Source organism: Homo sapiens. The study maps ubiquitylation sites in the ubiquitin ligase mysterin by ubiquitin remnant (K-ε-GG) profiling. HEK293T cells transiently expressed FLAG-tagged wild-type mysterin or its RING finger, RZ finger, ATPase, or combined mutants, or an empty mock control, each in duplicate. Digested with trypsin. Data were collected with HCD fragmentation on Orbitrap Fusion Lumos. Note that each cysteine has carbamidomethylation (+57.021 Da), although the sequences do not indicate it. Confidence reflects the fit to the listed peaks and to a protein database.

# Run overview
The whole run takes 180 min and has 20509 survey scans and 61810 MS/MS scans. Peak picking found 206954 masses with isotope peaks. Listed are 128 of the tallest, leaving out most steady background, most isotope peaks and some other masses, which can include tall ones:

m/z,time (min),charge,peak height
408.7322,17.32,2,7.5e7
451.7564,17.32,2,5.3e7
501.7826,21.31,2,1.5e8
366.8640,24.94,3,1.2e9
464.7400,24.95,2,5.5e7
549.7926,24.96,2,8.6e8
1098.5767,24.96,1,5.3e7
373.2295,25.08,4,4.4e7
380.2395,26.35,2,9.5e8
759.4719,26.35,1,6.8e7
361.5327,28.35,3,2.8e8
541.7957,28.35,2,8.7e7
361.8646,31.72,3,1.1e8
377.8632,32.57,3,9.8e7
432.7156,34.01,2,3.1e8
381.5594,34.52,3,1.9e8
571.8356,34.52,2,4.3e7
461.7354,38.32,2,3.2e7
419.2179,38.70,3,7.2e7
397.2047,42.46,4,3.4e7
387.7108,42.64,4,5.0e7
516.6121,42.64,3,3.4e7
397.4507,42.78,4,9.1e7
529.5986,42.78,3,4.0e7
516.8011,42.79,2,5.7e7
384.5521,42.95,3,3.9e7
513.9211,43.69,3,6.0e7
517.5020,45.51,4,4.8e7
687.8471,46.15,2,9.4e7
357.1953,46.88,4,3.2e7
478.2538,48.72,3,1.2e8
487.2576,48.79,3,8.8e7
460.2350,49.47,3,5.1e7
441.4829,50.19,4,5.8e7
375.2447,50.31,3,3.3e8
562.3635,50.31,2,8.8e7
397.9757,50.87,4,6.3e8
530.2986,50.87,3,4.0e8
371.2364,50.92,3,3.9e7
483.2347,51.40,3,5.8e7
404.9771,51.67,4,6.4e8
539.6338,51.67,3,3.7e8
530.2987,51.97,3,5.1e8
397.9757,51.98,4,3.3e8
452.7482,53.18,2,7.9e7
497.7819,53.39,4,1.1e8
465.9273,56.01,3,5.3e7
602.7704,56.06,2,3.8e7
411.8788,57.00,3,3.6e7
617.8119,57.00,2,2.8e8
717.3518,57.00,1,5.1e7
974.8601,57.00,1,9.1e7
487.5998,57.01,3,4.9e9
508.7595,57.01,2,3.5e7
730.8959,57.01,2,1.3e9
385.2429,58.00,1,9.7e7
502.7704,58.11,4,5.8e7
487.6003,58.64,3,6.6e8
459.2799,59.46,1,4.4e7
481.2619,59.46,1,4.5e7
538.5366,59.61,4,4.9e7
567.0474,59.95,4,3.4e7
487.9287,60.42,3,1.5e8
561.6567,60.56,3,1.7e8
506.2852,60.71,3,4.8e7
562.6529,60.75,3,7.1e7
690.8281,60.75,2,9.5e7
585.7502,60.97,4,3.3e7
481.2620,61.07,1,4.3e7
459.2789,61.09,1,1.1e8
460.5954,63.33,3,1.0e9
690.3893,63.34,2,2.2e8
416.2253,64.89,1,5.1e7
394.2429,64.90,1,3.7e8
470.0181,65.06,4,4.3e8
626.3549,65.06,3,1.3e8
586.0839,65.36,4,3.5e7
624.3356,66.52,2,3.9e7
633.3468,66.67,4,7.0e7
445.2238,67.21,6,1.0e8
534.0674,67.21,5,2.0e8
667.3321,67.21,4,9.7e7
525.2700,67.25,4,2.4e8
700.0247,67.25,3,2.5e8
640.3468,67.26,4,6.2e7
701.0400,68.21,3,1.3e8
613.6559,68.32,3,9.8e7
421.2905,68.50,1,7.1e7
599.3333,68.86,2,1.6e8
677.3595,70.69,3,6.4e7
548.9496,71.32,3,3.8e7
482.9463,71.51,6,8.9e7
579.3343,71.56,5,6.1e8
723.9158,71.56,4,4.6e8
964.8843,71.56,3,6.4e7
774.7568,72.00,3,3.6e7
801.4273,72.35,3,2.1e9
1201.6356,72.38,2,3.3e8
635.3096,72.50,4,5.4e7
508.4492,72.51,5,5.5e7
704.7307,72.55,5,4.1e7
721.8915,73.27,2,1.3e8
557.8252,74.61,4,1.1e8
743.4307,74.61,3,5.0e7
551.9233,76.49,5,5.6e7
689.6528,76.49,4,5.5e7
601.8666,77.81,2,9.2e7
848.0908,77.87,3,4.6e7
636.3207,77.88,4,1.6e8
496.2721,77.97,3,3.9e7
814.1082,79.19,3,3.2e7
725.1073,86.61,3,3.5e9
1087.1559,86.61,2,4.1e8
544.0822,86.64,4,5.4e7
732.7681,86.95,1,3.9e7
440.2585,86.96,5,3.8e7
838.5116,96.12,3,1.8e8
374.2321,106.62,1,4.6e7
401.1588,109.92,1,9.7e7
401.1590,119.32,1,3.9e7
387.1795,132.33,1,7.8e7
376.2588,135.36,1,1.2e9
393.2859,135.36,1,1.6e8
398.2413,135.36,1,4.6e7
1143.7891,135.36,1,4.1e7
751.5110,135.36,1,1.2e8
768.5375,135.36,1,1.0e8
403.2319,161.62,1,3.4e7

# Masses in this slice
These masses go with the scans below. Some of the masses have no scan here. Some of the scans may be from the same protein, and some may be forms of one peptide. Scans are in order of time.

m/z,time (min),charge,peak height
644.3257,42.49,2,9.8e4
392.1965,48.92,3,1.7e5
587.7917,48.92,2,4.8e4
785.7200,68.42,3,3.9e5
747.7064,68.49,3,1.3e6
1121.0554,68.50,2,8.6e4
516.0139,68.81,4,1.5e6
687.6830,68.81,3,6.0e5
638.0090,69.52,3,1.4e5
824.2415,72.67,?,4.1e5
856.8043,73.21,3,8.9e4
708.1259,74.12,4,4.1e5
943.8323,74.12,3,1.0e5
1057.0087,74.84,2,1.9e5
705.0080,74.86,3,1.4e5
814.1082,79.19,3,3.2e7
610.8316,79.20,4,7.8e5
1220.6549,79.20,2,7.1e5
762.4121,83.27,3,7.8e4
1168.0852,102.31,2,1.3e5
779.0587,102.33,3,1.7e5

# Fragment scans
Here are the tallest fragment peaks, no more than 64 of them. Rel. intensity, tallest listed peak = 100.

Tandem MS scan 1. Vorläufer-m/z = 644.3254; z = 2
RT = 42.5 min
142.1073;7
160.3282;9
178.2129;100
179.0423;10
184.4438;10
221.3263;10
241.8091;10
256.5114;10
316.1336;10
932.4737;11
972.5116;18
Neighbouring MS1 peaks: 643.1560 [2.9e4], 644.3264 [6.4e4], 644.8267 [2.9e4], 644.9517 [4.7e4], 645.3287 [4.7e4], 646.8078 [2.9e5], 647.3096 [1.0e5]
Putative peptide: WEQELNAK[+114.0429]R
How sure: uncertain, 60%
Other contenders: other, uncertain, 40%
From: Histone-lysine N-methyltransferase SUV39H1 (SUV39H1, O43463), if the peptide is right
Annotation: y7 972.5116 | b2 +WE 316.1336

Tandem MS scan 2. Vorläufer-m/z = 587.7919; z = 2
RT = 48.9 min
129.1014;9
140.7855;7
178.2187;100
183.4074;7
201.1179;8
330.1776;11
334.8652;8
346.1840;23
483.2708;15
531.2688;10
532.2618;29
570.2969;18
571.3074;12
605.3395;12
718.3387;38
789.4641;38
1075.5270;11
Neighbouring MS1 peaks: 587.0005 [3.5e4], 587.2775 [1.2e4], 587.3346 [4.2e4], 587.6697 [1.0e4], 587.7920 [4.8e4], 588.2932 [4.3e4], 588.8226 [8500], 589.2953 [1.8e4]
Putative peptide: VDK[+114.0429]WWGNR
How sure: secure, 99%
Other contenders: none
From: Large ribosomal subunit protein uL6 (RPL9, P32969)
Annotation: y3 +GNR 346.1840 | y4 +W 532.2618 | y5 +W 718.3387 | y7 +DK[+114.0429] 1075.5270

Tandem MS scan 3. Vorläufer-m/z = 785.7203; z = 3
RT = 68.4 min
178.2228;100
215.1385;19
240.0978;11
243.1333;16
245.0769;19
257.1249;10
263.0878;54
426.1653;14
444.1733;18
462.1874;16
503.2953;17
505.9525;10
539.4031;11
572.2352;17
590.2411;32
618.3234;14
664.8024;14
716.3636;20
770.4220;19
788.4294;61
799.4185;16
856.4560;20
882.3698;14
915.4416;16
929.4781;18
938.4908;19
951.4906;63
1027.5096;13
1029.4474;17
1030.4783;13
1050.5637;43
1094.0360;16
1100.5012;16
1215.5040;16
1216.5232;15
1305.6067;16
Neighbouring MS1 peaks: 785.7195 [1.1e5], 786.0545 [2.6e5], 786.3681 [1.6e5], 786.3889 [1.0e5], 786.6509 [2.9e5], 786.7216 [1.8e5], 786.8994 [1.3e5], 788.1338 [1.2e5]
Putative peptide: K[+114.0429]FLDGIYVSEK[+114.0429]GTVQQADE
How sure: uncertain, 40%
Other contenders: other, uncertain, 60%
From: Large ribosomal subunit protein uL6 (RPL9, P32969), if the peptide is right
Annotation: y2 +DE 263.0878 | y4 +QA 462.1874 | y5 +Q 590.2411 | y11 1305.6067 | b3 +K[+114.0429]FL 503.2953 | b4 +D 618.3234 | b6 +GI 788.4294 | b7 +Y 951.4906 | b8 +V 1050.5637 | y2-H2O 245.0769 | y4-H2O 444.1733 | y5-H2O 572.2352 | b6-H2O 770.4220 | b15-H2O^2+ 938.4908 | internal-QQ 257.1249

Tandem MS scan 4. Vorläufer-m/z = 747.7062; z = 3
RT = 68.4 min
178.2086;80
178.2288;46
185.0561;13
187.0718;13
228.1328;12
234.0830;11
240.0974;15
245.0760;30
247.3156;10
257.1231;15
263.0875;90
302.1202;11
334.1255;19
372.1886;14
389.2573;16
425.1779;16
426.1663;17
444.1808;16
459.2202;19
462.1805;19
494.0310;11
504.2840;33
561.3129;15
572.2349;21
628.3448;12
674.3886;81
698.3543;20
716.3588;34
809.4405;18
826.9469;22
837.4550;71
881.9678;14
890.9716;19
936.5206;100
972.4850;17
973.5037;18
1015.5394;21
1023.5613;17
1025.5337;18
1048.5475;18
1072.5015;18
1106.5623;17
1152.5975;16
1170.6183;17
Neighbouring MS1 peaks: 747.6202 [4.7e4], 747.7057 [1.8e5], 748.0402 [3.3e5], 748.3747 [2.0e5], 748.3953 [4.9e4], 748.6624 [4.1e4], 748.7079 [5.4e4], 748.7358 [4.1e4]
Putative peptide: KFLDGIYVSEK[+114.0429]GTVQQADE
How sure: secure, 99%
Other contenders: none
From: Large ribosomal subunit protein uL6 (RPL9, P32969)
Annotation: y2 +DE 263.0875 | y3 +A 334.1255 | y4 +Q 462.1805 | b3 +KFL 389.2573 | b4 +D 504.2840 | b6 +GI 674.3886 | b7 +Y 837.4550 | b8 +V 936.5206 | b9 +S 1023.5613 | b10 +E 1152.5975 | y2-H2O 245.0760 | y5-H2O 572.2349 | y9-NH3 1072.5015 | b15-NH3^2+ 881.9678 | internal-AD 187.0718 | internal-VQ 228.1328 | internal-QQ 257.1231 | internal-EK[+114.0429] 372.1886 | internal-SEK[+114.0429] 459.2202

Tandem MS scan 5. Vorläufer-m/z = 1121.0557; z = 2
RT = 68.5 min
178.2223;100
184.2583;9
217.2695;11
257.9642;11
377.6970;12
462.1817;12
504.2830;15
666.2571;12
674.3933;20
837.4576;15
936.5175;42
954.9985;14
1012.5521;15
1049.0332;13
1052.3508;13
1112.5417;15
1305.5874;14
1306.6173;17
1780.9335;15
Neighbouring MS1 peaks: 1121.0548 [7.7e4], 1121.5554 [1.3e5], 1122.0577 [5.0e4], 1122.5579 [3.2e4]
Same neutral mass as scan 4, at another charge and at about the same time. The peaks in common include that scan's b4, b6, b7, b8 and y4.
Putative peptide: KFLDGIYVSEK[+114.0429]GTVQQADE
How sure: probable, 90%
Other contenders: none
From: Large ribosomal subunit protein uL6 (RPL9, P32969)
Annotation: y4 462.1817 | y11 1305.5874 | b4 504.2830 | b6 +GI 674.3933 | b7 +Y 837.4576 | b8 +V 936.5175 | precursor-NH3^2+ 1112.5417

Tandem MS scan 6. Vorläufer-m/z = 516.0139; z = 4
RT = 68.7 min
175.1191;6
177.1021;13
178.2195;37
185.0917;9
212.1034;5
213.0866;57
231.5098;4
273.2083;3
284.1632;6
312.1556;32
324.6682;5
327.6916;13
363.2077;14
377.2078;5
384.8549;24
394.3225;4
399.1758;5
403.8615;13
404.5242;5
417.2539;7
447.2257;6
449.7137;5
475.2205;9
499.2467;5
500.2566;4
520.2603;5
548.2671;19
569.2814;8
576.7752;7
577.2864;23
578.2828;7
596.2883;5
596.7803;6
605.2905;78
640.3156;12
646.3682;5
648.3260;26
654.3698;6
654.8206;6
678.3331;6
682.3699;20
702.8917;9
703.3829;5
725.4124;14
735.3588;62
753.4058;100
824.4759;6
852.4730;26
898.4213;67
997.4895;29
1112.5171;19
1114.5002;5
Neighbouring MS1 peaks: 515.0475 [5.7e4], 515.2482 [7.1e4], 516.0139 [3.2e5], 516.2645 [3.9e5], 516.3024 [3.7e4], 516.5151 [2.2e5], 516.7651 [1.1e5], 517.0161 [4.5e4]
Putative peptide: GFGHIGIAVPDVYSACK[+114.0429]R
How sure: secure, 99%
Other contenders: none
From: Lactoylglutathione lyase (GLO1, Q04760)
Annotation: y1 +R 175.1191 | y2 +K[+114.0429] 417.2539 | y3 +C 577.2864 | y4 +A 648.3260 | y4^2+ 324.6682 | y5 +S 735.3588 | y6 +Y 898.4213 | y6^2+ 449.7137 | y7 +V 997.4895 | y7^2+ 499.2467 | y8 +D 1112.5171 | y9^2+ +P 605.2905 | y9^3+ 403.8615 | y10^2+ +V 654.8206 | b4 399.1758 | b6 +IG 569.2814 | b7 +I 682.3699 | b8 +A 753.4058 | b8^2+ 377.2078 | b9 +V 852.4730 | y9-H2O^2+ 596.2883 | y9-NH3^2+ 596.7803 | a2 177.1021 | a7 654.3698 | a8 725.4124 | a9 824.4759 | internal-PD-CO 185.0917 | internal-PD 213.0866 | internal-VPD 312.1556 | internal-PDVY 475.2205

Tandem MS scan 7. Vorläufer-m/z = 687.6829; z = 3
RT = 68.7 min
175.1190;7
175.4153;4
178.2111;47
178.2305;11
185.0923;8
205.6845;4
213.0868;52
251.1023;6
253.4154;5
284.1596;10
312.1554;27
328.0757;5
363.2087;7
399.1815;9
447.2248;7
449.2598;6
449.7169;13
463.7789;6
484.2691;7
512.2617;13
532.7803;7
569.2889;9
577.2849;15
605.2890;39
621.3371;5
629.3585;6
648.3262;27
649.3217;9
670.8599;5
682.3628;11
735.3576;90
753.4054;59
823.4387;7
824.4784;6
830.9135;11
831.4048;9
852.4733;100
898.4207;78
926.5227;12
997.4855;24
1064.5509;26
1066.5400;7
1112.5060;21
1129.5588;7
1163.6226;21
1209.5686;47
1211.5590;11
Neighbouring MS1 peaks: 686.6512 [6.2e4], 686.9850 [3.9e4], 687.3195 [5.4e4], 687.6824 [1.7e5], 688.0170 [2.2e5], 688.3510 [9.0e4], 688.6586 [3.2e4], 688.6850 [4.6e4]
Same neutral mass as scan 6, at another charge and at about the same time. Recurring here: that scan's y3, y4, y5, y6, y6^2+, y7, y8 and y9^2+.
Putative peptide: GFGHIGIAVPDVYSACK[+114.0429]R
How sure: secure, 99%
Other contenders: none
From: Lactoylglutathione lyase (GLO1, Q04760)
Annotation: y1 +R 175.1190 | y3 +CK[+114.0429] 577.2849 | y4 +A 648.3262 | y5 +S 735.3576 | y6 +Y 898.4207 | y6^2+ 449.7169 | y7 +V 997.4855 | y8 +D 1112.5060 | y9 +P 1209.5686 | y9^2+ 605.2890 | b4 399.1815 | b5 +I 512.2617 | b6 +G 569.2889 | b7 +I 682.3628 | b8 +A 753.4054 | b9 +V 852.4733 | b11 +PD 1064.5509 | b11^2+ 532.7803 | b12 +V 1163.6226 | a5 484.2691 | a9 824.4784 | internal-PD-CO 185.0923 | internal-PD 213.0868 | internal-YS 251.1023 | internal-VPD 312.1554

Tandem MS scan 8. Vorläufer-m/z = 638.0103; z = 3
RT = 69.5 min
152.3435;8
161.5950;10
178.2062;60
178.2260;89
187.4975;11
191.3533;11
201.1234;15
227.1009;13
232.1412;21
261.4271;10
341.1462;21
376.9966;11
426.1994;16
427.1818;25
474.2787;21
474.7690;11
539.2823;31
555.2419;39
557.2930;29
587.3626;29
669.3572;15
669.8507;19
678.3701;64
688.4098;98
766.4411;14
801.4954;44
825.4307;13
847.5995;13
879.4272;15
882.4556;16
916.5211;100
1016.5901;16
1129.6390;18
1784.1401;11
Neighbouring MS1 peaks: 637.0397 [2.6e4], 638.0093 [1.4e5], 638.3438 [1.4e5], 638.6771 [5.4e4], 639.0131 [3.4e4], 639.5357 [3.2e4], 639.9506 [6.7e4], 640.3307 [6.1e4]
Putative peptide: QTVDIPENVDITLK[+114.0429]GR
How sure: secure, 99%
Other contenders: none
From: Large ribosomal subunit protein uL6 (RPL9, P32969)
Annotation: y2 +GR 232.1412 | y3 +K[+114.0429] 474.2787 | y4 +L 587.3626 | y5 +T 688.4098 | y6 +I 801.4954 | y7 +D 916.5211 | y9 +NV 1129.6390 | y11^2+ +PE 678.3701 | b5 557.2930 | y11-H2O^2+ 669.3572 | y11-NH3^2+ 669.8507 | b4-H2O 426.1994 | b4-NH3 427.1818 | b5-H2O 539.2823 | b8-H2O 879.4272 | internal-TV 201.1234 | internal-PE 227.1009 | internal-PEN 341.1462 | internal-PENVD 555.2419

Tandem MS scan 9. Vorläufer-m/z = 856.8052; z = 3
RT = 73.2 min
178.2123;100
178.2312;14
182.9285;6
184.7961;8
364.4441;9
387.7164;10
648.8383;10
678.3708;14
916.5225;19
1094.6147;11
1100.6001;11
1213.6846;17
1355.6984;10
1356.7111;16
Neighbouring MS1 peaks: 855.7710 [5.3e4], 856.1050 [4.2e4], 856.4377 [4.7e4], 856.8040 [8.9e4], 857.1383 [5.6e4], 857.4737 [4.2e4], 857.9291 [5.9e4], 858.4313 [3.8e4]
Relative to scan 8, this peptide measures about 656.38 Da heavier. The peaks in common include that scan's y7 and y11^2+. Moved by the same mass: scan 8's b5 to 1213.6846 (b11 here).
Putative peptide: KTILSNQTVDIPENVDITLK[+114.0429]GR
How sure: uncertain, 60%
Other contenders: other, uncertain, 40%
From: Large ribosomal subunit protein uL6 (RPL9, P32969), if the peptide is right
Annotation: y7 916.5225 | y11^2+ 678.3708 | b10 1100.6001 | b11 +I 1213.6846

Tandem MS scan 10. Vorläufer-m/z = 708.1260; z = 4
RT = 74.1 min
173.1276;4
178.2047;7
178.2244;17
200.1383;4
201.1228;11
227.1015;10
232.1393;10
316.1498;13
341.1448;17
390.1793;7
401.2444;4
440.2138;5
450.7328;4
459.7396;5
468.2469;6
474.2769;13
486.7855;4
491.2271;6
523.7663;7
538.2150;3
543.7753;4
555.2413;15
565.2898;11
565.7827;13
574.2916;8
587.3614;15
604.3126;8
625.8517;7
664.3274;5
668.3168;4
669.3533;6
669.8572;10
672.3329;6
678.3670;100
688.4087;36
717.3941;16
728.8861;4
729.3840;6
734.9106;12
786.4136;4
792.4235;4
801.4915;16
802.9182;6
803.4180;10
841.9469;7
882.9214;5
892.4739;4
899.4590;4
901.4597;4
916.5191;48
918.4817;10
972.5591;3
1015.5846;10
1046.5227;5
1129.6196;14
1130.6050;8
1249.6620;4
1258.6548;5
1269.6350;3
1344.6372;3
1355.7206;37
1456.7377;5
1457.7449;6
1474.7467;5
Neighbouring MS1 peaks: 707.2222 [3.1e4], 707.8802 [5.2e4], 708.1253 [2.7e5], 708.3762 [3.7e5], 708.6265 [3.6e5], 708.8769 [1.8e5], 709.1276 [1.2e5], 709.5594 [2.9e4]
Relative to scan 8, this peptide measures about 917.47 Da heavier. Shared peaks include that scan's y2, y3, y4, y5, y6, y7, y9 and y11^2+. Shifted by that mass: scan 8's b5 to 1474.7467 (b12 here).
Putative peptide: M[+15.9949]K[+114.0429]TILSNQTVDIPENVDITLK[+114.0429]GR
How sure: probable, 90%
Other contenders: none
From: Large ribosomal subunit protein uL6 (RPL9, P32969)
Annotation: y2 +GR 232.1393 | y3 +K[+114.0429] 474.2769 | y4 +L 587.3614 | y5 +T 688.4087 | y6 +I 801.4915 | y6^2+ 401.2444 | y7 +D 916.5191 | y8 +V 1015.5846 | y9 +N 1129.6196 | y10 +E 1258.6548 | y11 +P 1355.7206 | y11^2+ 678.3670 | y12^2+ +I 734.9106 | y13^2+ +D 792.4235 | y14^2+ +V 841.9469 | y15^2+ +T 892.4739 | b2 +M[+15.9949]K[+114.0429] 390.1793 | b3 +T 491.2271 | b4 +I 604.3126 | b5 +L 717.3941 | b7 +SN 918.4817 | b7^2+ 459.7396 | b8 +Q 1046.5227 | b8^2+ 523.7663 | b9^2+ +T 574.2916 | b12 +VDI 1474.7467 | b13^2+ +P 786.4136 | y11-H2O^2+ 669.3533 | y11-NH3^2+ 669.8572 | b7-H2O^2+ 450.7328 | b9-H2O^2+ 565.2898 | b9-NH3^2+ 565.7827 | b11-NH3 1344.6372 | b11-H2O^2+ 672.3329 | b12-H2O 1456.7377 | b12-NH3 1457.7449 | b12-H2O^2+ 728.8861 | internal-LS-CO 173.1276 | internal-LS 201.1228 | internal-PE 227.1015 | internal-TVD 316.1498 | internal-PEN 341.1448 | internal-PENV 440.2138 | internal-PENVD 555.2413 | b12-H2O^2+ 13C 729.3840

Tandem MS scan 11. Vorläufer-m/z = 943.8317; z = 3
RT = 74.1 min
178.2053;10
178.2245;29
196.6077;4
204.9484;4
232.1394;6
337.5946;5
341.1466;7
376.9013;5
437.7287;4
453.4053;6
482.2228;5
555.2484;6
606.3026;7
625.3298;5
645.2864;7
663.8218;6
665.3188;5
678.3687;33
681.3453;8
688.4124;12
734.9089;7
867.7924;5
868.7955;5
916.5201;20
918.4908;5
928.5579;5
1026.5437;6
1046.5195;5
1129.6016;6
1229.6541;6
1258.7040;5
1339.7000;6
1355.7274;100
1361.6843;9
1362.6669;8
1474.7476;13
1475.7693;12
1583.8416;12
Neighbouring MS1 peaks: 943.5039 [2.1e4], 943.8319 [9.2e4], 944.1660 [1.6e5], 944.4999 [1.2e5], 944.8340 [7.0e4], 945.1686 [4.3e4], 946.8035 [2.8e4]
Putative peptide: M[+15.9949]K[+114.0429]TILSNQTVDIPENVDITLK[+114.0429]GR
How sure: outside chance, 25%
Other contenders: other, favoured, 75%
From: Large ribosomal subunit protein uL6 (RPL9, P32969), if the peptide is right
Annotation: y2 +GR 232.1394 | y5 +TLK[+114.0429] 688.4124 | y7 +DI 916.5201 | y11 1355.7274 | y11^2+ 678.3687 | y12^2+ +I 734.9089 | y13 +D 1583.8416 | b8 1046.5195 | b11 +TVD 1361.6843 | b11^2+ 681.3453 | b12 +I 1474.7476 | internal-PEN 341.1466

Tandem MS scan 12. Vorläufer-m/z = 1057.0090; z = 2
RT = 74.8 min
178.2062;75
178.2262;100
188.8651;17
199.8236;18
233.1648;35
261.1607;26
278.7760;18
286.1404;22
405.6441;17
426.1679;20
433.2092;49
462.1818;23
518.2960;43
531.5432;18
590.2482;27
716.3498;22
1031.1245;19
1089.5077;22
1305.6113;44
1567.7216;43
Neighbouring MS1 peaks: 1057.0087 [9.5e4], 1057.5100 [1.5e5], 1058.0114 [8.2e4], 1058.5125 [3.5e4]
Putative peptide: FLDGIYVSEK[+114.0429]GTVQQADE
How sure: probable, 90%
Other contenders: none
From: Large ribosomal subunit protein uL6 (RPL9, P32969)
Annotation: y4 462.1818 | y5 +Q 590.2482 | y9 1089.5077 | y11 +SE 1305.6113 | y13 +YV 1567.7216 | b2 +FL 261.1607 | b4 +DG 433.2092 | a2 233.1648 | internal-LDG 286.1404

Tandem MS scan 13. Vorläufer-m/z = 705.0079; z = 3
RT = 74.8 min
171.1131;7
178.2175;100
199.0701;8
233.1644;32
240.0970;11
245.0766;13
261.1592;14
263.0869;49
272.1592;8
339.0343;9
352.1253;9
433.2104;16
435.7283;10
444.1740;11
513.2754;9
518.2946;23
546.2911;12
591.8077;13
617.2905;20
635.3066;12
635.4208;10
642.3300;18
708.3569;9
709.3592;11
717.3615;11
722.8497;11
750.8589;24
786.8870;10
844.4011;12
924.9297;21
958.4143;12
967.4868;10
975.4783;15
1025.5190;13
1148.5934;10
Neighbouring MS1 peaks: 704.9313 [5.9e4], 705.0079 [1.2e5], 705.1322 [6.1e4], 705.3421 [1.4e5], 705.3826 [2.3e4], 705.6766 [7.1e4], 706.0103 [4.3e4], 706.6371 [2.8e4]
Relative to scan 4, the neutral mass is about 128.09 Da lighter. Recurring here: scan 4's y2. Moved by the same mass: that scan's b3 to 261.1592 (b2 here), b6 to 546.2911 (b5 here), b7 to 709.3592 (b6 here).
Putative peptide: FLDGIYVSEK[+114.0429]GTVQQADE
How sure: probable, 90%
Other contenders: none
From: Large ribosomal subunit protein uL6 (RPL9, P32969)
Annotation: y2 +DE 263.0869 | b2 +FL 261.1592 | b4 +DG 433.2104 | b5 +I 546.2911 | b6 +Y 709.3592 | y2-H2O 245.0766 | y4-H2O 444.1740 | a2 233.1644 | a5 518.2946

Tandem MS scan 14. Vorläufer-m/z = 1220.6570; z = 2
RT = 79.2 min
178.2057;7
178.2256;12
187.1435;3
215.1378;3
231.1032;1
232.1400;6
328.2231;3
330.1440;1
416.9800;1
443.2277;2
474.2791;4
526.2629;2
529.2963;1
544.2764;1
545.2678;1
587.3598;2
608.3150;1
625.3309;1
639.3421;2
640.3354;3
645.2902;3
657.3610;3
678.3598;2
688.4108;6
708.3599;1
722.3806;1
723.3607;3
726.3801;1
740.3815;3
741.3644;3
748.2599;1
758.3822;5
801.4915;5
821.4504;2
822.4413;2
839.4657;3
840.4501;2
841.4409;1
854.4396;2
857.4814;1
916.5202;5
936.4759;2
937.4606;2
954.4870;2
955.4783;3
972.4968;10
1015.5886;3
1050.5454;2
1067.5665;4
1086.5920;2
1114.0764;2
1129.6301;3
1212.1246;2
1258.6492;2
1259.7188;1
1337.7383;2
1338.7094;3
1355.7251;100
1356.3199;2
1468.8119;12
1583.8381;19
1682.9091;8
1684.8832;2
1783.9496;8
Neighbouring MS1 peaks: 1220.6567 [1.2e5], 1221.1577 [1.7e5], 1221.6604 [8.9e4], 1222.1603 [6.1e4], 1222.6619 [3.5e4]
Against scan 8, this peptide measures about 528.29 Da heavier. The peaks in common include scan 8's y2, y3, y4, y5, y6, y7, y9 and y11^2+.
Putative peptide: TILSNQTVDIPENVDITLK[+114.0429]GR
How sure: secure, 99%
Other contenders: none
From: Large ribosomal subunit protein uL6 (RPL9, P32969)
Annotation: y2 +GR 232.1400 | y3 +K[+114.0429] 474.2791 | y4 +L 587.3598 | y5 +T 688.4108 | y6 +I 801.4915 | y7 +D 916.5202 | y8 +V 1015.5886 | y9 +N 1129.6301 | y11 +PE 1355.7251 | y11^2+ 678.3598 | y12 +I 1468.8119 | y13 +D 1583.8381 | y14 +V 1682.9091 | y15 +T 1783.9496 | b2 +TI 215.1378 | b3 +L 328.2231 | b5 +SN 529.2963 | b6 +Q 657.3610 | b8 +TV 857.4814 | b9 +D 972.4968 | y11-NH3 1338.7094 | b6-H2O 639.3421 | b6-NH3 640.3354 | b8-H2O 839.4657 | b8-NH3 840.4501 | b9-H2O 954.4870 | b9-NH3 955.4783 | b10-H2O 1067.5665 | a2 187.1435 | internal-LSNQ 443.2277

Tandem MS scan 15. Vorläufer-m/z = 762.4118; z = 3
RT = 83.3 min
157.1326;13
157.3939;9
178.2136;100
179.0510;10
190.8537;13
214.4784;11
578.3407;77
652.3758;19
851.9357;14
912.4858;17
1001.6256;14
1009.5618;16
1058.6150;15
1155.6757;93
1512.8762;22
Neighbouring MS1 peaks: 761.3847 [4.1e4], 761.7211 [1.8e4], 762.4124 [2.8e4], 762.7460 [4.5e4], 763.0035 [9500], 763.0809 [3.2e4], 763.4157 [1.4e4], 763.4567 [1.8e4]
Putative peptide: LAQMEEAPLFPGESIK[+114.0429]AIVK
How sure: uncertain, 50%
Other contenders: LAQMEEAPLFPGESIKAIVK[+114.0429], outside chance, 10%; other, uncertain, 40%
The peaks do not settle the modification site.
From: Phosphatidylinositol-3-phosphate phosphatase MTMR1 (MTMR1, Q13613), if the peptide is right
Annotation, taking the likeliest candidate: y9 1058.6150 | y10 +P 1155.6757 | y10^2+ 578.3407 | y13 +PLF 1512.8762 | y16-H2O^2+ 912.4858 | a2 157.1326

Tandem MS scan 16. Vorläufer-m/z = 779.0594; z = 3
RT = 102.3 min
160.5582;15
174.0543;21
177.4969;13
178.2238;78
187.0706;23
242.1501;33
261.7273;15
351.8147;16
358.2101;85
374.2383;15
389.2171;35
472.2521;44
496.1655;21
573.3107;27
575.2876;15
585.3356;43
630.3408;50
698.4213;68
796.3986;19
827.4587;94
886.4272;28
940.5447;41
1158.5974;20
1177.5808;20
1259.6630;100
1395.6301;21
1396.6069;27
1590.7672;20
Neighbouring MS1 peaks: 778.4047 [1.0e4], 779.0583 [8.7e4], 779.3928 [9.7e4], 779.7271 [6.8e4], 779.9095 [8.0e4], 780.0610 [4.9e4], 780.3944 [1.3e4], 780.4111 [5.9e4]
Putative peptide: GLAFIQDPDGYW[+31.9898]IEILNPNK
How sure: probable, 90%
Other contenders: none
From: Lactoylglutathione lyase (GLO1, Q04760)
Annotation: y3 +PNK 358.2101 | y4 +N 472.2521 | y5 +L 585.3356 | y6 +I 698.4213 | y7 +E 827.4587 | y8 +I 940.5447 | y9 +W[+31.9898] 1158.5974 | y13 1590.7672 | b3 +GLA 242.1501 | b4 +F 389.2171 | b12 1395.6301

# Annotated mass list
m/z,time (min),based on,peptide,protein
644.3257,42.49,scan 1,WEQELNAK[+114.0429]R (uncertain),"SUV39H1, if the peptide is right"
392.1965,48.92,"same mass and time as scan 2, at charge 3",VDK[+114.0429]WWGNR,RPL9
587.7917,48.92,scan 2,VDK[+114.0429]WWGNR,RPL9
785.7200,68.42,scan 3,K[+114.0429]FLDGIYVSEK[+114.0429]GTVQQADE (only a guess),"RPL9, if the peptide is right"
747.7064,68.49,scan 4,KFLDGIYVSEK[+114.0429]GTVQQADE,RPL9
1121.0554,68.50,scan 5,KFLDGIYVSEK[+114.0429]GTVQQADE,RPL9
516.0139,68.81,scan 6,GFGHIGIAVPDVYSACK[+114.0429]R,GLO1
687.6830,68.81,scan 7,GFGHIGIAVPDVYSACK[+114.0429]R,GLO1
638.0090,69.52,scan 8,QTVDIPENVDITLK[+114.0429]GR,RPL9
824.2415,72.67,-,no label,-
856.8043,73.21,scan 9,KTILSNQTVDIPENVDITLK[+114.0429]GR (uncertain),"RPL9, if the peptide is right"
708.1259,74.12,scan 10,M[+15.9949]K[+114.0429]TILSNQTVDIPENVDITLK[+114.0429]GR,RPL9
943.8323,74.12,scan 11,M[+15.9949]K[+114.0429]TILSNQTVDIPENVDITLK[+114.0429]GR (only a guess),"RPL9, if the peptide is right"
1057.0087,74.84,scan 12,FLDGIYVSEK[+114.0429]GTVQQADE,RPL9
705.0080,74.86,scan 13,FLDGIYVSEK[+114.0429]GTVQQADE,RPL9
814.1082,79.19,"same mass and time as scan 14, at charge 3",TILSNQTVDIPENVDITLK[+114.0429]GR,RPL9
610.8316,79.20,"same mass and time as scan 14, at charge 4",TILSNQTVDIPENVDITLK[+114.0429]GR,RPL9
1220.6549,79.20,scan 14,TILSNQTVDIPENVDITLK[+114.0429]GR,RPL9
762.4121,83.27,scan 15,LAQMEEAPLFPGESIK[+114.0429]AIVK (uncertain),"MTMR1, if the peptide is right"
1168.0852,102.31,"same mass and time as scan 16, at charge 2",GLAFIQDPDGYW[+31.9898]IEILNPNK,GLO1
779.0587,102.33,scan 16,GLAFIQDPDGYW[+31.9898]IEILNPNK,GLO1

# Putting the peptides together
- Scans 2, 4, 5, 8, 10, 12, 13 and 14: 6 peptides of Large ribosomal subunit protein uL6 (RPL9, P32969). These scans cover residues 1-23, 57-64 and 174-192 of its 192 residues. Scans 3, 9 and 11 may belong here too.
- Scans 6, 7 and 16: 2 peptides of Lactoylglutathione lyase (GLO1, Q04760). These scans cover residues 124-141 and 160-179 of its 184 residues.